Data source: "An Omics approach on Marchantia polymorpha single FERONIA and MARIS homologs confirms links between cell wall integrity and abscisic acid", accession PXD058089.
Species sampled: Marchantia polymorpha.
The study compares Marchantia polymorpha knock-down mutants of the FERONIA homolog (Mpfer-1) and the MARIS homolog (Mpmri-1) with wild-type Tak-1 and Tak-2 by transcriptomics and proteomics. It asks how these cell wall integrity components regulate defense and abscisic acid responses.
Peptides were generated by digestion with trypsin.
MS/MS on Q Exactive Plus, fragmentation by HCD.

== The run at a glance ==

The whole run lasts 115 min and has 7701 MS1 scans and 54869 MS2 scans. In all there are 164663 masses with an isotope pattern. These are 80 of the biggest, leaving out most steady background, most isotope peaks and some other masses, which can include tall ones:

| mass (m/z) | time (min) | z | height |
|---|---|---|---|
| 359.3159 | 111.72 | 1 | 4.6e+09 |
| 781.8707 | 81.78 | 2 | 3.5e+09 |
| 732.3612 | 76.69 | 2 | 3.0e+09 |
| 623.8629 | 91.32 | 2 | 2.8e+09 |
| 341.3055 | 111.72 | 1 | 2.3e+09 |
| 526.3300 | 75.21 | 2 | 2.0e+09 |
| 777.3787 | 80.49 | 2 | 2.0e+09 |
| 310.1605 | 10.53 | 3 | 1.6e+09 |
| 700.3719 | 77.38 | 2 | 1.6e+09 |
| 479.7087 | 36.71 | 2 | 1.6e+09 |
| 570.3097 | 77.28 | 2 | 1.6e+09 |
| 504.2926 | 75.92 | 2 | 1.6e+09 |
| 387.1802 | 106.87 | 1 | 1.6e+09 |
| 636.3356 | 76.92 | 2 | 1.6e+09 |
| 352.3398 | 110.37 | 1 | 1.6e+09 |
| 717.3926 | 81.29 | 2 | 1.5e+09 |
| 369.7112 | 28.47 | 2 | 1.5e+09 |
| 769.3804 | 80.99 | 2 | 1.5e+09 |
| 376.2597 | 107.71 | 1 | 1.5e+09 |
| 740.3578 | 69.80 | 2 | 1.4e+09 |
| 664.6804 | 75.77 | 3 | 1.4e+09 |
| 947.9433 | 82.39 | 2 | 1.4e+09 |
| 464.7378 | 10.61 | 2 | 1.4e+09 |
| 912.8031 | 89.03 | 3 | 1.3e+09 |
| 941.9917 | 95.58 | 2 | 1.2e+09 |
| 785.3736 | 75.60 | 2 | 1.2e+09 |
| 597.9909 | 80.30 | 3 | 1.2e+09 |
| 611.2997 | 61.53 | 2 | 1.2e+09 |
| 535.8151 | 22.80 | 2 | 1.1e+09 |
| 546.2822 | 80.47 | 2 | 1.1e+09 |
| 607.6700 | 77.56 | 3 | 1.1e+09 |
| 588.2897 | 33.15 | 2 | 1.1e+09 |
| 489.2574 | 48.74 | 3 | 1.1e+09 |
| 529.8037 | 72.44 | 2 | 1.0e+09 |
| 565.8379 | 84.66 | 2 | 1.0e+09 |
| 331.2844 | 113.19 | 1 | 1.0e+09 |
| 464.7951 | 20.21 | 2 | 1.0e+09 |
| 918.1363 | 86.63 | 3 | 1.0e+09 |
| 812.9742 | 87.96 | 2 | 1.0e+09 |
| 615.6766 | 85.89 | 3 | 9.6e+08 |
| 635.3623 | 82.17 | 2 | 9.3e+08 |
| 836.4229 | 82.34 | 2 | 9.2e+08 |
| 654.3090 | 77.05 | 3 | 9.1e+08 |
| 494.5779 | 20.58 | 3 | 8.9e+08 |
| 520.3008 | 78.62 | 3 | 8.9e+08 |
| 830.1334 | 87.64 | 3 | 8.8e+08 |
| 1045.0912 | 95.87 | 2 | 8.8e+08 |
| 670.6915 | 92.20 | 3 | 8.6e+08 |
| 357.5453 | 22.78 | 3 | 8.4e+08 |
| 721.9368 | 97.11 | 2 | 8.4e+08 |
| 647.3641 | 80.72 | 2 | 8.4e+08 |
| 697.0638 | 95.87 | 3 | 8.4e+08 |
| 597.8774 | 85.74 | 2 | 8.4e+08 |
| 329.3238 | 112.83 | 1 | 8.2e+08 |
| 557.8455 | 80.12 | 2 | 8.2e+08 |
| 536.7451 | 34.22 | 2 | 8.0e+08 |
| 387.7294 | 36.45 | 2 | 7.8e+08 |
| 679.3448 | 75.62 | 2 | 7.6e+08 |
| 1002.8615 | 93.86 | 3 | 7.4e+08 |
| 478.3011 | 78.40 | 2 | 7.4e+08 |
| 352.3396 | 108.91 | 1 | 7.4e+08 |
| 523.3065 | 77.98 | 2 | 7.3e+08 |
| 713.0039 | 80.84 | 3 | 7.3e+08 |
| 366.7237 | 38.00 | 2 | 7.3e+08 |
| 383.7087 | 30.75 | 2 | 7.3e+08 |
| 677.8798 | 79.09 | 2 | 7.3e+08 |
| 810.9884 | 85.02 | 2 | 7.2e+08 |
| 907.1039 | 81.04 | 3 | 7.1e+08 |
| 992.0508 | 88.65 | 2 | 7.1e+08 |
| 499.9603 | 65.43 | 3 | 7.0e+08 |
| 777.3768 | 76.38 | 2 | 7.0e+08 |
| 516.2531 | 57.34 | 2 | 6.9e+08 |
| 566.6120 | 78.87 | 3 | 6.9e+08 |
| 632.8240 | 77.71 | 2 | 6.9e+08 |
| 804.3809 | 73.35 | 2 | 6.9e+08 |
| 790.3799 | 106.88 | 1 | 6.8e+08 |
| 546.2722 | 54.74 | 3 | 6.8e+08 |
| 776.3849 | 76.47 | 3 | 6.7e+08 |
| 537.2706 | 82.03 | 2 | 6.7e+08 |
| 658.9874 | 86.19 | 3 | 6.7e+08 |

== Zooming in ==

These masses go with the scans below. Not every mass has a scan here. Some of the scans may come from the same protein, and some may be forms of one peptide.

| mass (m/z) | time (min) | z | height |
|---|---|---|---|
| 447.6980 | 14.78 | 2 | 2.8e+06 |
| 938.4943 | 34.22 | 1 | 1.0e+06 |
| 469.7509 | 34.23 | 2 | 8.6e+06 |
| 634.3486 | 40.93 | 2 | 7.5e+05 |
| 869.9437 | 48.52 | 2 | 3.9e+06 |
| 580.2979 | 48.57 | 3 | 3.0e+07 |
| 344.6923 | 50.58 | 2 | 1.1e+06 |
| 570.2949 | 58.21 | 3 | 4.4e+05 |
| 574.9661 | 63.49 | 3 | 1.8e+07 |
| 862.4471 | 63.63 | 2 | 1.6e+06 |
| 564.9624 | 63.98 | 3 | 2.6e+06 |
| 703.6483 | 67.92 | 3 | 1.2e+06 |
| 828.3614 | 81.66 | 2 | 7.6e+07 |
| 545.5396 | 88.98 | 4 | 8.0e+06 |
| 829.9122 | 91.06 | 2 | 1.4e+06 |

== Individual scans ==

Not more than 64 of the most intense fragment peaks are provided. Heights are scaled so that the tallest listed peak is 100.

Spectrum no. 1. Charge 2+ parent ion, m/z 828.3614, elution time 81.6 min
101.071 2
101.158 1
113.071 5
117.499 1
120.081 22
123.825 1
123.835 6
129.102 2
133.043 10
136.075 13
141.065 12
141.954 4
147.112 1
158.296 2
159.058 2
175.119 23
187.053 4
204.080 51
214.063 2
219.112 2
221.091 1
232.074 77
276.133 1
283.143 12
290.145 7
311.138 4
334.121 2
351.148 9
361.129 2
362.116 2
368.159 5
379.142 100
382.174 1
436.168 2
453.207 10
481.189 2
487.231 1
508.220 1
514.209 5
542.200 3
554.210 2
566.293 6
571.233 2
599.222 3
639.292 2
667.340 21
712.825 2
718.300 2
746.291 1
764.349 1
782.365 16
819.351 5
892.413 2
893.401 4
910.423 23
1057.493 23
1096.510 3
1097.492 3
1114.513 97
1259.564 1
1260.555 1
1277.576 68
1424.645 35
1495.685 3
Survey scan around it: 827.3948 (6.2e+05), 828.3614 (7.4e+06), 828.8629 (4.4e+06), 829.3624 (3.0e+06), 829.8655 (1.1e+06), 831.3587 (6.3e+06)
First choice: C[+57.0215]AFYGFQDTLYDR
Chance of being right: 0.99
Protein: Pectinesterase (MARPO_0055s0109, A0A2R6WVH7)
Peak identities: Q immonium = 101.071, F immonium = 120.081, a1 = 133.043, Y immonium = 136.075, y1 = 175.119, a2 = 204.080, b2-H2O = 214.063, int. AF = 219.112, int. YG = 221.091, b2 = 232.074, int. FQ = 276.133, int. FY-CO = 283.143, y2 = 290.145, int. FY = 311.138, a3 = 351.148, b3-H2O = 361.129, int. FYG = 368.159, b3 = 379.142, int. AFY = 382.174, y3 = 453.207, a4 = 514.209, b4 = 542.200, y4 = 566.293, a5 = 571.233, b5 = 599.222, y10²⁺ = 639.292, y5 = 667.340, y11²⁺ = 712.825, a6 = 718.300, b6 = 746.291, y6-H2O = 764.349, y6 = 782.365, parent-H2O²⁺ = 819.351, y7-H2O = 892.413, y7-NH3 = 893.401, y7 = 910.423, y8 = 1057.493, y9-H2O = 1096.510, y9-NH3 = 1097.492, y9 = 1114.513, y10-H2O = 1259.564, y10-NH3 = 1260.555, y10 = 1277.576, y11 = 1424.645, y12 = 1495.685

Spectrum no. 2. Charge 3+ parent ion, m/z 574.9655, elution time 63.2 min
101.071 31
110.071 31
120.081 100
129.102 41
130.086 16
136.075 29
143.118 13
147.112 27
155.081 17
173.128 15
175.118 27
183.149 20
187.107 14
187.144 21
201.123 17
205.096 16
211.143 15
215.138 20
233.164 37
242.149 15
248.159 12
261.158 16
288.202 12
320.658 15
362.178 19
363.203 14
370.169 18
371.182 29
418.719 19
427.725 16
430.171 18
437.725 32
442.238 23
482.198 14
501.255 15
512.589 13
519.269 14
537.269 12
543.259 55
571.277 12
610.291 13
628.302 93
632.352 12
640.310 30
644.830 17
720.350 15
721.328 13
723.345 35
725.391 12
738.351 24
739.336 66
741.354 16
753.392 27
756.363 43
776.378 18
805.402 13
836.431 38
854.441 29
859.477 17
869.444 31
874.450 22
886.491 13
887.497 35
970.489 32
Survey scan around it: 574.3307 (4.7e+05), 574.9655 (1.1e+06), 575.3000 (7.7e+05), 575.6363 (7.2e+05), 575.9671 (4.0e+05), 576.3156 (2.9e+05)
First choice: IPSGMGPITLQGEGHTK
Chance of being right: 0.99
Protein: Pectinesterase (MARPO_0055s0109, A0A2R6WVH7)
Peak identities: Q immonium = 101.071, H immonium = 110.071, y1-H2O = 129.102, y1-NH3 = 130.086, y1 = 147.112, int. GP = 155.081, a2 = 183.149, int. IT-CO = 187.144, b2 = 211.143, int. IT = 215.138, int. LQ = 242.149, y2 = 248.159, y7-NH3²⁺ = 370.169, int. PSGMG = 430.171, y4 = 442.238, y16³⁺ = 537.269, b6 = 543.259, y5 = 571.277, y6-H2O = 610.291, y6 = 628.302, b7 = 640.310, y7-H2O = 738.351, y7-NH3 = 739.336, b8 = 753.392, y7 = 756.363, y16²⁺ = 805.402, b9-H2O = 836.431, b9 = 854.441, y8 = 869.444, y9 = 970.489

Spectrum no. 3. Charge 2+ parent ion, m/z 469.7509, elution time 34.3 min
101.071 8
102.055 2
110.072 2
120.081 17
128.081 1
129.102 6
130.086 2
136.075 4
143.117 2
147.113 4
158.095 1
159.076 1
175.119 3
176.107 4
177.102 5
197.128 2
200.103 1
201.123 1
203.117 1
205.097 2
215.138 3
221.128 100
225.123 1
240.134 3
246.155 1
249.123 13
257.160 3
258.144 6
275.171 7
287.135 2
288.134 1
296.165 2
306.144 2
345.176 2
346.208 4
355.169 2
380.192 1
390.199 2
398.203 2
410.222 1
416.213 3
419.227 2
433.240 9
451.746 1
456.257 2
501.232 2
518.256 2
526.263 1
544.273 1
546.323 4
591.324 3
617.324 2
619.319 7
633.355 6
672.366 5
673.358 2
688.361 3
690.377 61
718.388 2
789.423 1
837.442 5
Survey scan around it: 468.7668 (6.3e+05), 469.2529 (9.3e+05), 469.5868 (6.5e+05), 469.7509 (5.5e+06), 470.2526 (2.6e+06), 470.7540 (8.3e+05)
First choice: TFGSLSAQK
Chance of being right: 0.99
Protein: Pectinesterase (MARPO_0055s0109, A0A2R6WVH7)
Peak identities: Q immonium = 101.071, F immonium = 120.081, y1-H2O = 129.102, y1-NH3 = 130.086, y1 = 147.113, int. SA = 159.076, int. FG-CO = 177.102, int. AQ = 200.103, int. SL = 201.123, int. FG = 205.097, a2 = 221.128, b2 = 249.123, y2-H2O = 257.160, y2-NH3 = 258.144, y2 = 275.171, int. SAQ = 287.135, b3-H2O = 288.134, b3 = 306.144, int. GSLS = 345.176, y3 = 346.208, y8-H2O²⁺ = 410.222, y4-NH3 = 416.213, y8²⁺ = 419.227, y4 = 433.240, y5 = 546.323, y6 = 633.355, y7-H2O = 672.366, y7 = 690.377, y8 = 837.442

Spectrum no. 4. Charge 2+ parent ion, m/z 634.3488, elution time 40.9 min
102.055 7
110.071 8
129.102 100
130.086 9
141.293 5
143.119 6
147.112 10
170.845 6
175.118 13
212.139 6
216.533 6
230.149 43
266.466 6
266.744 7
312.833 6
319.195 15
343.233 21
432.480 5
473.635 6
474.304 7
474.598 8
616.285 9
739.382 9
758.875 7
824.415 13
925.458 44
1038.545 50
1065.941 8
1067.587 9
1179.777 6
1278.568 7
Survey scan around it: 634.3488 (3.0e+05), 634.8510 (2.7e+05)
First choice: TKITYNLDATK
Chance of being right: 0.99
Protein: Pectinesterase (MARPO_0055s0109, A0A2R6WVH7)
Peak identities: y1-H2O = 129.102, y1-NH3 = 130.086, y1 = 147.112, b2-H2O = 212.139, b2 = 230.149, y3 = 319.195, b3 = 343.233, y7 = 824.415, y8 = 925.458, y9 = 1038.545

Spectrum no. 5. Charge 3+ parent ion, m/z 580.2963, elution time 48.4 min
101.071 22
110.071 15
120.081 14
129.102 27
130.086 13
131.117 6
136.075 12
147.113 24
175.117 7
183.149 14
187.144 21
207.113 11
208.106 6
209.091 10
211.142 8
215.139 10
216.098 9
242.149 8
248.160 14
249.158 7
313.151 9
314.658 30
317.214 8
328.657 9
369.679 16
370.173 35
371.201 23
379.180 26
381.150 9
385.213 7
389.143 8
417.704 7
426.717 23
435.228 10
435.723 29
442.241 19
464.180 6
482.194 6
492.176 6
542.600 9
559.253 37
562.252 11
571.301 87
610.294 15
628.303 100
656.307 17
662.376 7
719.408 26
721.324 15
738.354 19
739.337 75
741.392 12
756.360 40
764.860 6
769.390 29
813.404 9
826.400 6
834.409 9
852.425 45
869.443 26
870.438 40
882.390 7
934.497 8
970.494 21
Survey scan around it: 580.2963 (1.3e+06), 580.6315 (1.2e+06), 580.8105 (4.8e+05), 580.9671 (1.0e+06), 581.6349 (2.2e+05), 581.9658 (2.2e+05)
Against scan 2, this peptide measures about 15.99 Da heavier. Recurring here: that scan's b2, y1, y2, y4, y6, y7, y8 and y9. Moved by the same mass, divided by the ion's charge: that scan's b6 to 559.253, b7 to 656.307, b8 to 769.390, b9 to 870.438, y16²⁺ to 813.404.
First choice: IPSGM[+15.9949]GPITLQGEGHTK
Chance of being right: 0.99
Protein: Pectinesterase (MARPO_0055s0109, A0A2R6WVH7)
Peak identities: Q immonium = 101.071, H immonium = 110.071, y1-H2O = 129.102, y1-NH3 = 130.086, y1 = 147.113, a2 = 183.149, int. IT-CO = 187.144, b2 = 211.142, int. IT = 215.139, int. LQ = 242.149, y2 = 248.160, y6²⁺ = 314.658, y7-H2O²⁺ = 369.679, y7-NH3²⁺ = 370.173, int. GEGH = 381.150, y3 = 385.213, y8-NH3²⁺ = 426.717, y8²⁺ = 435.228, y4 = 442.241, y16³⁺ = 542.600, b6 = 559.253, y6-H2O = 610.294, y6 = 628.303, b7 = 656.307, y7-H2O = 738.354, y7-NH3 = 739.337, a8 = 741.392, y7 = 756.360, b8 = 769.390, y16²⁺ = 813.404, b9-H2O = 852.425, y8 = 869.443, b9 = 870.438, y9 = 970.494

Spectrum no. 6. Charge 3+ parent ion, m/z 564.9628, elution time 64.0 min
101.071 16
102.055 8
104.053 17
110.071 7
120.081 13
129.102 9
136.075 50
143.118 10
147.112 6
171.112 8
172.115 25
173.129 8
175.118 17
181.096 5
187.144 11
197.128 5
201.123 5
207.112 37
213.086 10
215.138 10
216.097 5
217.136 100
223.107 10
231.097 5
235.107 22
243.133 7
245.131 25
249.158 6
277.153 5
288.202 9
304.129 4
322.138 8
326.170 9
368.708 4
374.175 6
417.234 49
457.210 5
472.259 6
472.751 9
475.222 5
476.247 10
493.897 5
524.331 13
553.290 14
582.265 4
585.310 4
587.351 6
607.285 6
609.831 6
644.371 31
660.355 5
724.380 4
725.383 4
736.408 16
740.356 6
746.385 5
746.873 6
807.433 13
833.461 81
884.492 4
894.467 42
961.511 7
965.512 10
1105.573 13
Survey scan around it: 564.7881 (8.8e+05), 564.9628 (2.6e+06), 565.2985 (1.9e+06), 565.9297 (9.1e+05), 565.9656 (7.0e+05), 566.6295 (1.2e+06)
First choice: MIETLGSQPPDHVLR
Chance of being right: 0.99
Protein: Protein kinase domain-containing protein (AXG93_3988s1060, A0A176VLZ4)
Peak identities: Q immonium = 101.071, E immonium = 102.055, M immonium = 104.053, H immonium = 110.071, int. LG-CO = 143.118, int. LG = 171.112, y1 = 175.118, int. TL-CO = 187.144, int. TL-H2O = 197.128, int. PD = 213.086, int. TL = 215.138, int. SQ = 216.097, a2 = 217.136, int. ET = 231.097, int. IE = 243.133, b2 = 245.131, y2 = 288.202, y6²⁺ = 368.708, b3 = 374.175, y7²⁺ = 417.234, b4-H2O = 457.210, y8-H2O²⁺ = 472.259, y8-NH3²⁺ = 472.751, b4 = 475.222, y4 = 524.331, y10²⁺ = 553.290, y11²⁺ = 609.831, y12²⁺ = 660.355, y6 = 736.408, y7 = 833.461, y8 = 961.511, y10 = 1105.573

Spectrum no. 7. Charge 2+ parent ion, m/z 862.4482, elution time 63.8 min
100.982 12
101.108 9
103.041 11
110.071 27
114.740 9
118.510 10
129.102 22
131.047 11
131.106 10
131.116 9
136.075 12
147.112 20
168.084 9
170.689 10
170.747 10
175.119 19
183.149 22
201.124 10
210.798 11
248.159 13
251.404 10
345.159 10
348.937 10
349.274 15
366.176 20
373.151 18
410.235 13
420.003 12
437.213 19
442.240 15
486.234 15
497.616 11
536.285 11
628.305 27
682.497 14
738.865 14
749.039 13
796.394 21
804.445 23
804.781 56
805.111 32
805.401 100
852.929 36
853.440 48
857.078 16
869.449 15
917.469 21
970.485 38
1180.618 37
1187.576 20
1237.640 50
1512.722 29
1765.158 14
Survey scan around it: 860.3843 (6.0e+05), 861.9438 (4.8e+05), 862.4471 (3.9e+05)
First choice: IPSGMGPITLQGEGHTK isolated at M+1
Chance of being right: 0.99
Protein: Pectinesterase (MARPO_0055s0109, A0A2R6WVH7)
Peak identities: K immonium = 101.108, H immonium = 110.071, y1-H2O = 129.102, y1 = 147.112, a2 = 183.149, y2 = 248.159, int. PSGM = 373.151, y4 = 442.240, b5 = 486.234, y6 = 628.305, y16-H2O²⁺ = 796.394, y16²⁺ = 805.401, parent-H2O²⁺ = 852.929, parent-NH3²⁺ = 853.440, y8 = 869.449, y9 = 970.485, y11 = 1180.618, y12 = 1237.640, y15 = 1512.722

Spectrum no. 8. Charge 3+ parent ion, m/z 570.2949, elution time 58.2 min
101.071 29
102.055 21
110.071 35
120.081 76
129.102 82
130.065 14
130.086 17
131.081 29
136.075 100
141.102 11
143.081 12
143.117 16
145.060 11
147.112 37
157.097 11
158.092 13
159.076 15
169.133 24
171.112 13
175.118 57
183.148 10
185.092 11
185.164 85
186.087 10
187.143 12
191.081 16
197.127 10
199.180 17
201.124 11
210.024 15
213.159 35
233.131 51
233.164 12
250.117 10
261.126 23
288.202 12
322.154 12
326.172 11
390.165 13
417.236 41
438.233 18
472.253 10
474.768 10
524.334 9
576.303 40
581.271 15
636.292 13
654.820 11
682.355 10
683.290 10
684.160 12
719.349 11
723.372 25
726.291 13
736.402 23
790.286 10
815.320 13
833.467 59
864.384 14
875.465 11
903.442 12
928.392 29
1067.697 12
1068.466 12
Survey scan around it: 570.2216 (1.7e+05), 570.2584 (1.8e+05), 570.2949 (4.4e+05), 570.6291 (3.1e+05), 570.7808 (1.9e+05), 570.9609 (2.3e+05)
Compared with scan 6, the neutral mass is about 16.00 Da heavier. Shared peaks include scan 6's y1, y2, y4, y6, y7 and y7²⁺. Moved by the same mass: scan 6's b2 to 261.126, b3 to 390.165.
First choice: M[+15.9949]IETLGSQPPDHVLR
Chance of being right: 0.99
Protein: Protein kinase domain-containing protein (AXG93_3988s1060, A0A176VLZ4)
Peak identities: Q immonium = 101.071, E immonium = 102.055, H immonium = 110.071, y1-NH3 = 158.092, y1 = 175.118, b2-CH4SO = 197.127, a2 = 233.131, b2 = 261.126, y2 = 288.202, b3-CH4SO = 326.172, b3 = 390.165, y7²⁺ = 417.236, y8-H2O²⁺ = 472.253, y4 = 524.334, y6 = 736.402, y7 = 833.467

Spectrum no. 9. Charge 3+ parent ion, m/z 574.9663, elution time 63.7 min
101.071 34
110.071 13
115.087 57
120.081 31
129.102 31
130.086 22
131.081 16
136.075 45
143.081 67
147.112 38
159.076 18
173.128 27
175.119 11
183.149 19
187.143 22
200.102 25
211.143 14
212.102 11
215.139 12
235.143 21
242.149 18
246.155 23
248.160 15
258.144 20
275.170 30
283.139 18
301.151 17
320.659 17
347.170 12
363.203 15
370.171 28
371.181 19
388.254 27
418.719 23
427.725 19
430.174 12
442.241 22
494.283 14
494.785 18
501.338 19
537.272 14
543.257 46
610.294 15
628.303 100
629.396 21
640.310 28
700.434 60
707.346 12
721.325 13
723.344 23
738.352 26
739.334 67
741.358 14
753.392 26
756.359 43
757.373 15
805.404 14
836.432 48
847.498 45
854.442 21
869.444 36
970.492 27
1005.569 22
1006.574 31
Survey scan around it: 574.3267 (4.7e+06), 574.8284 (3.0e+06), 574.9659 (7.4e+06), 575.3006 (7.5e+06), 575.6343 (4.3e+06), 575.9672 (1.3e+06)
The same precursor as scan 2. The peaks in common include scan 2's y2, y4, y6, y7, y8, y9, y16²⁺ and y16³⁺.
First choice: IPSGMGPITLQGEGHTK
Chance of being right: 0.99
Protein: Pectinesterase (MARPO_0055s0109, A0A2R6WVH7)
Peak identities: Q immonium = 101.071, H immonium = 110.071, y1-H2O = 129.102, y1-NH3 = 130.086, y1 = 147.112, a2 = 183.149, b2 = 211.143, y2 = 248.160, y7-NH3²⁺ = 370.171, int. PSGMG = 430.174, y4 = 442.241, y16³⁺ = 537.272, b6 = 543.257, y6-H2O = 610.294, y6 = 628.303, b7 = 640.310, y7-H2O = 738.352, y7-NH3 = 739.334, b8 = 753.392, y7 = 756.359, y16²⁺ = 805.404, b9-H2O = 836.432, b9 = 854.442, y8 = 869.444, y9 = 970.492

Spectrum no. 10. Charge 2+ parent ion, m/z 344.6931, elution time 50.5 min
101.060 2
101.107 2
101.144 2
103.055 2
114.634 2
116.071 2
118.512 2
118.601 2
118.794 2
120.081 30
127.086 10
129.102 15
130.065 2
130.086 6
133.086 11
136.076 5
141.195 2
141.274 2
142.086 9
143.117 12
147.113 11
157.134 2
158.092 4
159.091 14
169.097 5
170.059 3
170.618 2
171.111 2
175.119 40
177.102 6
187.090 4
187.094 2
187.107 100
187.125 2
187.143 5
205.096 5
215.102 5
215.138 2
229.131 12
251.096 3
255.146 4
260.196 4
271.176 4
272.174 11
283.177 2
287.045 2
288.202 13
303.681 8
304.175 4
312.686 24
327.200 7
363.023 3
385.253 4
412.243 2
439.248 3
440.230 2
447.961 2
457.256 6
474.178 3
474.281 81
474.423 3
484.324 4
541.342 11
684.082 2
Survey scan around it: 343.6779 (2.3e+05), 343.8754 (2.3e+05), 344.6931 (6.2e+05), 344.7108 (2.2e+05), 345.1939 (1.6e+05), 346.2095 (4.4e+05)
First choice: not identified

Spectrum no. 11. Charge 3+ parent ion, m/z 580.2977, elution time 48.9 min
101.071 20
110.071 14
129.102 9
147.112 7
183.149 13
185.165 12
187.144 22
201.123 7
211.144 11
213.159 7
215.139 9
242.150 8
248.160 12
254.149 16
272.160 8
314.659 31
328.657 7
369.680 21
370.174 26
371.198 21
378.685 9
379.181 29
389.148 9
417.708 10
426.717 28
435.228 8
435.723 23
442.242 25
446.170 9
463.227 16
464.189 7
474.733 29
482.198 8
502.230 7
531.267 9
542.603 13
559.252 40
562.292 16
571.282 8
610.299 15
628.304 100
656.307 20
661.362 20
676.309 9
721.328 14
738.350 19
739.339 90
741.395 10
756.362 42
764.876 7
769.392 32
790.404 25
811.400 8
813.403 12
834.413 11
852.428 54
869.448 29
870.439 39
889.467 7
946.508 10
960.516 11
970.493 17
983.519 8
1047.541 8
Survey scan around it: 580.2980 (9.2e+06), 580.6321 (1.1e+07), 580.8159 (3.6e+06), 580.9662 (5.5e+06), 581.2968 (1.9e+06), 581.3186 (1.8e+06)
Same precursor as scan 5. Recurring here: scan 5's y6, y6²⁺, y7, y8, y8²⁺, y9, y16²⁺ and y16³⁺.
First choice: IPSGM[+15.9949]GPITLQGEGHTK
Chance of being right: 0.99
Protein: Pectinesterase (MARPO_0055s0109, A0A2R6WVH7)
Peak identities: Q immonium = 101.071, H immonium = 110.071, y1-H2O = 129.102, y1 = 147.112, a2 = 183.149, int. IT-CO = 187.144, b2 = 211.144, int. IT = 215.139, int. LQ = 242.150, y2 = 248.160, y6²⁺ = 314.659, y7-H2O²⁺ = 369.680, y7-NH3²⁺ = 370.174, y7²⁺ = 378.685, int. PSGM[+15.9949] = 389.148, y8-NH3²⁺ = 426.717, y8²⁺ = 435.228, y4 = 442.242, int. PSGM[+15.9949]G = 446.170, b5 = 502.230, y16³⁺ = 542.603, b6 = 559.252, y5 = 571.282, y6-H2O = 610.299, y6 = 628.304, b7 = 656.307, y7-H2O = 738.350, y7-NH3 = 739.339, a8 = 741.395, y7 = 756.362, y15²⁺ = 764.876, b8 = 769.392, y16²⁺ = 813.403, b9-H2O = 852.428, y8 = 869.448, b9 = 870.439, y9 = 970.493, b10 = 983.519

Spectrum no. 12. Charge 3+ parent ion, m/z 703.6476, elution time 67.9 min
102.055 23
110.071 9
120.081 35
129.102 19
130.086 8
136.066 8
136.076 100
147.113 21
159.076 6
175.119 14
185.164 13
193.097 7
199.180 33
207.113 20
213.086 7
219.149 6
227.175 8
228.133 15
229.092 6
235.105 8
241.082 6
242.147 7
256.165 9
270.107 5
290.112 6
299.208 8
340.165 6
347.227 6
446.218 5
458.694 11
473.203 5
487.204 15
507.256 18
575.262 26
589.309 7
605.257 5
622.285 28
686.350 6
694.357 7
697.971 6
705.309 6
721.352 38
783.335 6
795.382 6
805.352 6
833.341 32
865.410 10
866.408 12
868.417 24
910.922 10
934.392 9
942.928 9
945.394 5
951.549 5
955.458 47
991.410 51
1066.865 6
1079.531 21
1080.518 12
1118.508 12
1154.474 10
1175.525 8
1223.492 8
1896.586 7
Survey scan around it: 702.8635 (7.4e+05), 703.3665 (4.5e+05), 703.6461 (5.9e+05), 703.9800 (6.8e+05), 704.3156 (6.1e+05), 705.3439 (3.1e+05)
First choice: RMSAEEETGYSFVDC[+57.0215]TVK
Chance of being right: 0.99
Protein: Pectinesterase (MARPO_0055s0109, A0A2R6WVH7)
Peak identities: E immonium = 102.055, F immonium = 120.081, y1-H2O = 129.102, y1-NH3 = 130.086, b2-NH3²⁺ = 136.066, Y immonium = 136.076, y1 = 147.113, int. SA = 159.076, int. SF-CO = 207.113, int. SF = 235.105, y3 = 347.227, b4 = 446.218, b8-H2O²⁺ = 458.694, b9-H2O²⁺ = 487.204, y4 = 507.256, b5 = 575.262, y5-NH3 = 605.257, y5 = 622.285, parent-NH3³⁺ = 697.971, y6 = 721.352, a7 = 805.352, b7 = 833.341, y7 = 868.417, b8 = 934.392, y8 = 955.458, b9 = 991.410, y9 = 1118.508, b10 = 1154.474, y10 = 1175.525, b11-H2O = 1223.492

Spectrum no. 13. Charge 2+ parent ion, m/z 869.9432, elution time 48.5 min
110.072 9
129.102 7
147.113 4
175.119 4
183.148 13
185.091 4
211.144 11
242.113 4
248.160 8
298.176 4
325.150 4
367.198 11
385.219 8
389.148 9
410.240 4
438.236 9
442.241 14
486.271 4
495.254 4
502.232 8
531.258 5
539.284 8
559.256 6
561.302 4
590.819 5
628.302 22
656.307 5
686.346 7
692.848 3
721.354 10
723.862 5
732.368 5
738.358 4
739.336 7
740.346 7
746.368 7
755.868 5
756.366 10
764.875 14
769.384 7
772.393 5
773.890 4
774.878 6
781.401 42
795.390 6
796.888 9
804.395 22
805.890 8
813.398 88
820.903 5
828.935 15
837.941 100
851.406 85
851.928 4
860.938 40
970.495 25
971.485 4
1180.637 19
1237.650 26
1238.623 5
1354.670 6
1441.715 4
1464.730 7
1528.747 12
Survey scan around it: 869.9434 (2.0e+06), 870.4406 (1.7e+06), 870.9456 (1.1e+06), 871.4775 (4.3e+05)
Same neutral mass as scan 11, at another charge and at about the same time. Shared peaks include that scan's y1, y2, y4, y6, y7, y9, y15²⁺ and y16²⁺.
First choice: IPSGM[+15.9949]GPITLQGEGHTK
Chance of being right: 0.99
Protein: Pectinesterase (MARPO_0055s0109, A0A2R6WVH7)
Peak identities: H immonium = 110.072, y1-H2O = 129.102, y1 = 147.113, a2 = 183.148, int. PS = 185.091, b2 = 211.144, int. PSG = 242.113, y2 = 248.160, b3 = 298.176, y3 = 385.219, int. PSGM[+15.9949] = 389.148, b5-CH4SO = 438.236, y4 = 442.241, b6-CH4SO = 495.254, b5 = 502.232, a6 = 531.258, b6 = 559.256, y11²⁺ = 590.819, y6 = 628.302, b7 = 656.307, y13²⁺ = 692.848, y14²⁺ = 721.354, y7-H2O = 738.358, y7-NH3 = 739.336, b15²⁺ = 746.368, y15-H2O²⁺ = 755.868, y7 = 756.366, y15²⁺ = 764.875, b8 = 769.384, y16-CH4SO²⁺ = 781.401, b16²⁺ = 796.888, y16-H2O²⁺ = 804.395, y16²⁺ = 813.398, parent-CH4SO²⁺ = 837.941, parent-H2O²⁺ = 860.938, y9 = 970.495, y11 = 1180.637, y12 = 1237.650, b14 = 1354.670, y14 = 1441.715, y15 = 1528.747

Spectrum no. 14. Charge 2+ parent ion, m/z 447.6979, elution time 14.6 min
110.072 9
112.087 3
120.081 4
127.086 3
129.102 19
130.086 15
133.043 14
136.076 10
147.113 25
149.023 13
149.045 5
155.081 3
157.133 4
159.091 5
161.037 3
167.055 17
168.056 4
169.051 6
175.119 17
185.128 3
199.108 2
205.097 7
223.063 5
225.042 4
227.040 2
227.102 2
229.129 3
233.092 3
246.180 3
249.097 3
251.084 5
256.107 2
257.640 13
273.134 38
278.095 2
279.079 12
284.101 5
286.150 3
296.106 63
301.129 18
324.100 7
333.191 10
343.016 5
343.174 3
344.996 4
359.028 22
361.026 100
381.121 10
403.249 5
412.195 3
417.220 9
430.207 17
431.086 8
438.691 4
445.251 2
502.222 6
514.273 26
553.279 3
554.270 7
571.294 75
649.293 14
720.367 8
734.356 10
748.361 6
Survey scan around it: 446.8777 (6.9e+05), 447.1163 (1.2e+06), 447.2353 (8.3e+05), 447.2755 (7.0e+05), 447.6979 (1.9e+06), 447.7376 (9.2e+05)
First choice: C[+57.0215]YGPGANR
Chance of being right: 0.99
Protein: Pectinesterase (MARPO_0055s0109, A0A2R6WVH7)
Peak identities: R-NH3 immonium = 112.087, a1 = 133.043, Y immonium = 136.076, y1 = 175.119, y5²⁺ = 257.640, y6²⁺ = 286.150, a2 = 296.106, b2 = 324.100, y3-NH3 = 343.174, b3 = 381.121, y4 = 417.220, parent-H2O²⁺ = 438.691, y5 = 514.273, y6-NH3 = 554.270, y6 = 571.294, y7 = 734.356

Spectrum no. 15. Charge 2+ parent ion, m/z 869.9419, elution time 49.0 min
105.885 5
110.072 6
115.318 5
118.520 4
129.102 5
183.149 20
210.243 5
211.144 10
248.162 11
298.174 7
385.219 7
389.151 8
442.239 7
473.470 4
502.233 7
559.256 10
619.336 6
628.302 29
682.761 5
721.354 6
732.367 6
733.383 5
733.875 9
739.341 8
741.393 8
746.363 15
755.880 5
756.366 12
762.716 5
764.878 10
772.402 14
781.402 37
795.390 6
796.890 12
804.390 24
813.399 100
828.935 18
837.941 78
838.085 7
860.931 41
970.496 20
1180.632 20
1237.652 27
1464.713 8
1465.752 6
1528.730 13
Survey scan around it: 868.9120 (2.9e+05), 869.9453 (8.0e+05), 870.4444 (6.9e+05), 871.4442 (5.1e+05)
The same neutral mass as scan 11, in a different charge state and at about the same time. The peaks in common include scan 11's b6, y2, y4, y6, y7, y9, y15²⁺ and y16²⁺.
First choice: IPSGM[+15.9949]GPITLQGEGHTK
Chance of being right: 0.99
Protein: Pectinesterase (MARPO_0055s0109, A0A2R6WVH7)
Peak identities: H immonium = 110.072, y1-H2O = 129.102, a2 = 183.149, b2 = 211.144, y2 = 248.162, b3 = 298.174, y3 = 385.219, int. PSGM[+15.9949] = 389.151, y4 = 442.239, b5 = 502.233, b6 = 559.256, y12²⁺ = 619.336, y6 = 628.302, y14²⁺ = 721.354, y7-NH3 = 739.341, b15²⁺ = 746.363, y15-H2O²⁺ = 755.880, y7 = 756.366, y15²⁺ = 764.878, y16-CH4SO²⁺ = 781.402, b16²⁺ = 796.890, y16-H2O²⁺ = 804.390, y16²⁺ = 813.399, parent-CH4SO²⁺ = 837.941, parent-H2O²⁺ = 860.931, y9 = 970.496, y11 = 1180.632, y12 = 1237.652, y15 = 1528.730

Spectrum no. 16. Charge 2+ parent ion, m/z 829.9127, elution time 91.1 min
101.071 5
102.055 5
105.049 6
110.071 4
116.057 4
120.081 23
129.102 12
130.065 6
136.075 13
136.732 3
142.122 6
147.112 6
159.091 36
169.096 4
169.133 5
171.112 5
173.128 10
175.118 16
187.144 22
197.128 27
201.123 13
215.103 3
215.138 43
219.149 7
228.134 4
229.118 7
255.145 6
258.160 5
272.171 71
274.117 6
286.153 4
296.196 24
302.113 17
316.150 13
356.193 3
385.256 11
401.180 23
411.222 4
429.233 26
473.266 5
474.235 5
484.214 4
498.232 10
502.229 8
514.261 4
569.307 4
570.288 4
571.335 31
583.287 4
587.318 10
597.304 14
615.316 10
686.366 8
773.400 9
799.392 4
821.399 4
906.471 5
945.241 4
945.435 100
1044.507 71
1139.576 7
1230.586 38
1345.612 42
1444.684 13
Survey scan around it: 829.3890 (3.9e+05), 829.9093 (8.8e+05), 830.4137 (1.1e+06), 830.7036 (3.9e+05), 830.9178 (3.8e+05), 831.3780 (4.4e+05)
First choice: LTVDWVDGSDWIPR
Chance of being right: 0.99
Protein: Pectinesterase (MARPO_0055s0109, A0A2R6WVH7)
Peak identities: W immonium = 159.091, int. TV-CO = 173.128, y1 = 175.118, a2 = 187.144, b2-H2O = 197.128, int. TV = 201.123, int. VD = 215.103, b2 = 215.138, y2-NH3 = 255.145, int. WV-CO = 258.160, y2 = 272.171, int. DW-CO = 274.117, int. WV = 286.153, b3-H2O = 296.196, int. DW = 302.113, int. TVD = 316.150, y3 = 385.256, int. VDW = 401.180, b4-H2O = 411.222, b4 = 429.233, int. TVDW = 502.229, y4 = 571.335, a5 = 587.318, b5-H2O = 597.304, b5 = 615.316, y5 = 686.366, y6 = 773.400, parent-NH3²⁺ = 821.399, y8 = 945.435, y9 = 1044.507, y10 = 1230.586, y11 = 1345.612, y12 = 1444.684

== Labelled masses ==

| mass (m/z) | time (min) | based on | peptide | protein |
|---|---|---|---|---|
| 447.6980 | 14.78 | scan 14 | C[+57.0215]YGPGANR | Pectinesterase (A0A2R6WVH7) |
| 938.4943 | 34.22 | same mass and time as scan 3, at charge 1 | TFGSLSAQK | Pectinesterase (A0A2R6WVH7) |
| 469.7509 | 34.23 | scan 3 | TFGSLSAQK | Pectinesterase (A0A2R6WVH7) |
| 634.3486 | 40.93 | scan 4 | TKITYNLDATK | Pectinesterase (A0A2R6WVH7) |
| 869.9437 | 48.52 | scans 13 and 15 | IPSGM[+15.9949]GPITLQGEGHTK | Pectinesterase (A0A2R6WVH7) |
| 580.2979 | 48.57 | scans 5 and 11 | IPSGM[+15.9949]GPITLQGEGHTK | Pectinesterase (A0A2R6WVH7) |
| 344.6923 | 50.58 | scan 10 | unknown | - |
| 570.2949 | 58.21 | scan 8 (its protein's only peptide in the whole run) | M[+15.9949]IETLGSQPPDHVLR | Protein kinase domain-containing protein (A0A176VLZ4) (rests on one peptide) |
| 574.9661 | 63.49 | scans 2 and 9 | IPSGMGPITLQGEGHTK | Pectinesterase (A0A2R6WVH7) |
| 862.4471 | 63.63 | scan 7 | IPSGMGPITLQGEGHTK isolated at M+1 | Pectinesterase (A0A2R6WVH7) |
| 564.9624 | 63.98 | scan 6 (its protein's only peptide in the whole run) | MIETLGSQPPDHVLR | Protein kinase domain-containing protein (A0A176VLZ4) (rests on one peptide) |
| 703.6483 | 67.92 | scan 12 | RMSAEEETGYSFVDC[+57.0215]TVK | Pectinesterase (A0A2R6WVH7) |
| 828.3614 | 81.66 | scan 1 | C[+57.0215]AFYGFQDTLYDR | Pectinesterase (A0A2R6WVH7) |
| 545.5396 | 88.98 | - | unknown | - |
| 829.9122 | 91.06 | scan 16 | LTVDWVDGSDWIPR | Pectinesterase (A0A2R6WVH7) |

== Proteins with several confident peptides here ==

- Scans 1, 2, 3, 4, 5, 7, 9, 11, 12, 13, 14, 15 and 16: 7 peptides of Pectinesterase (MARPO_0055s0109, A0A2R6WVH7). These scans cover residues 125-152, 207-219, 256-282, 334-341 and 360-373 of its 376 residues.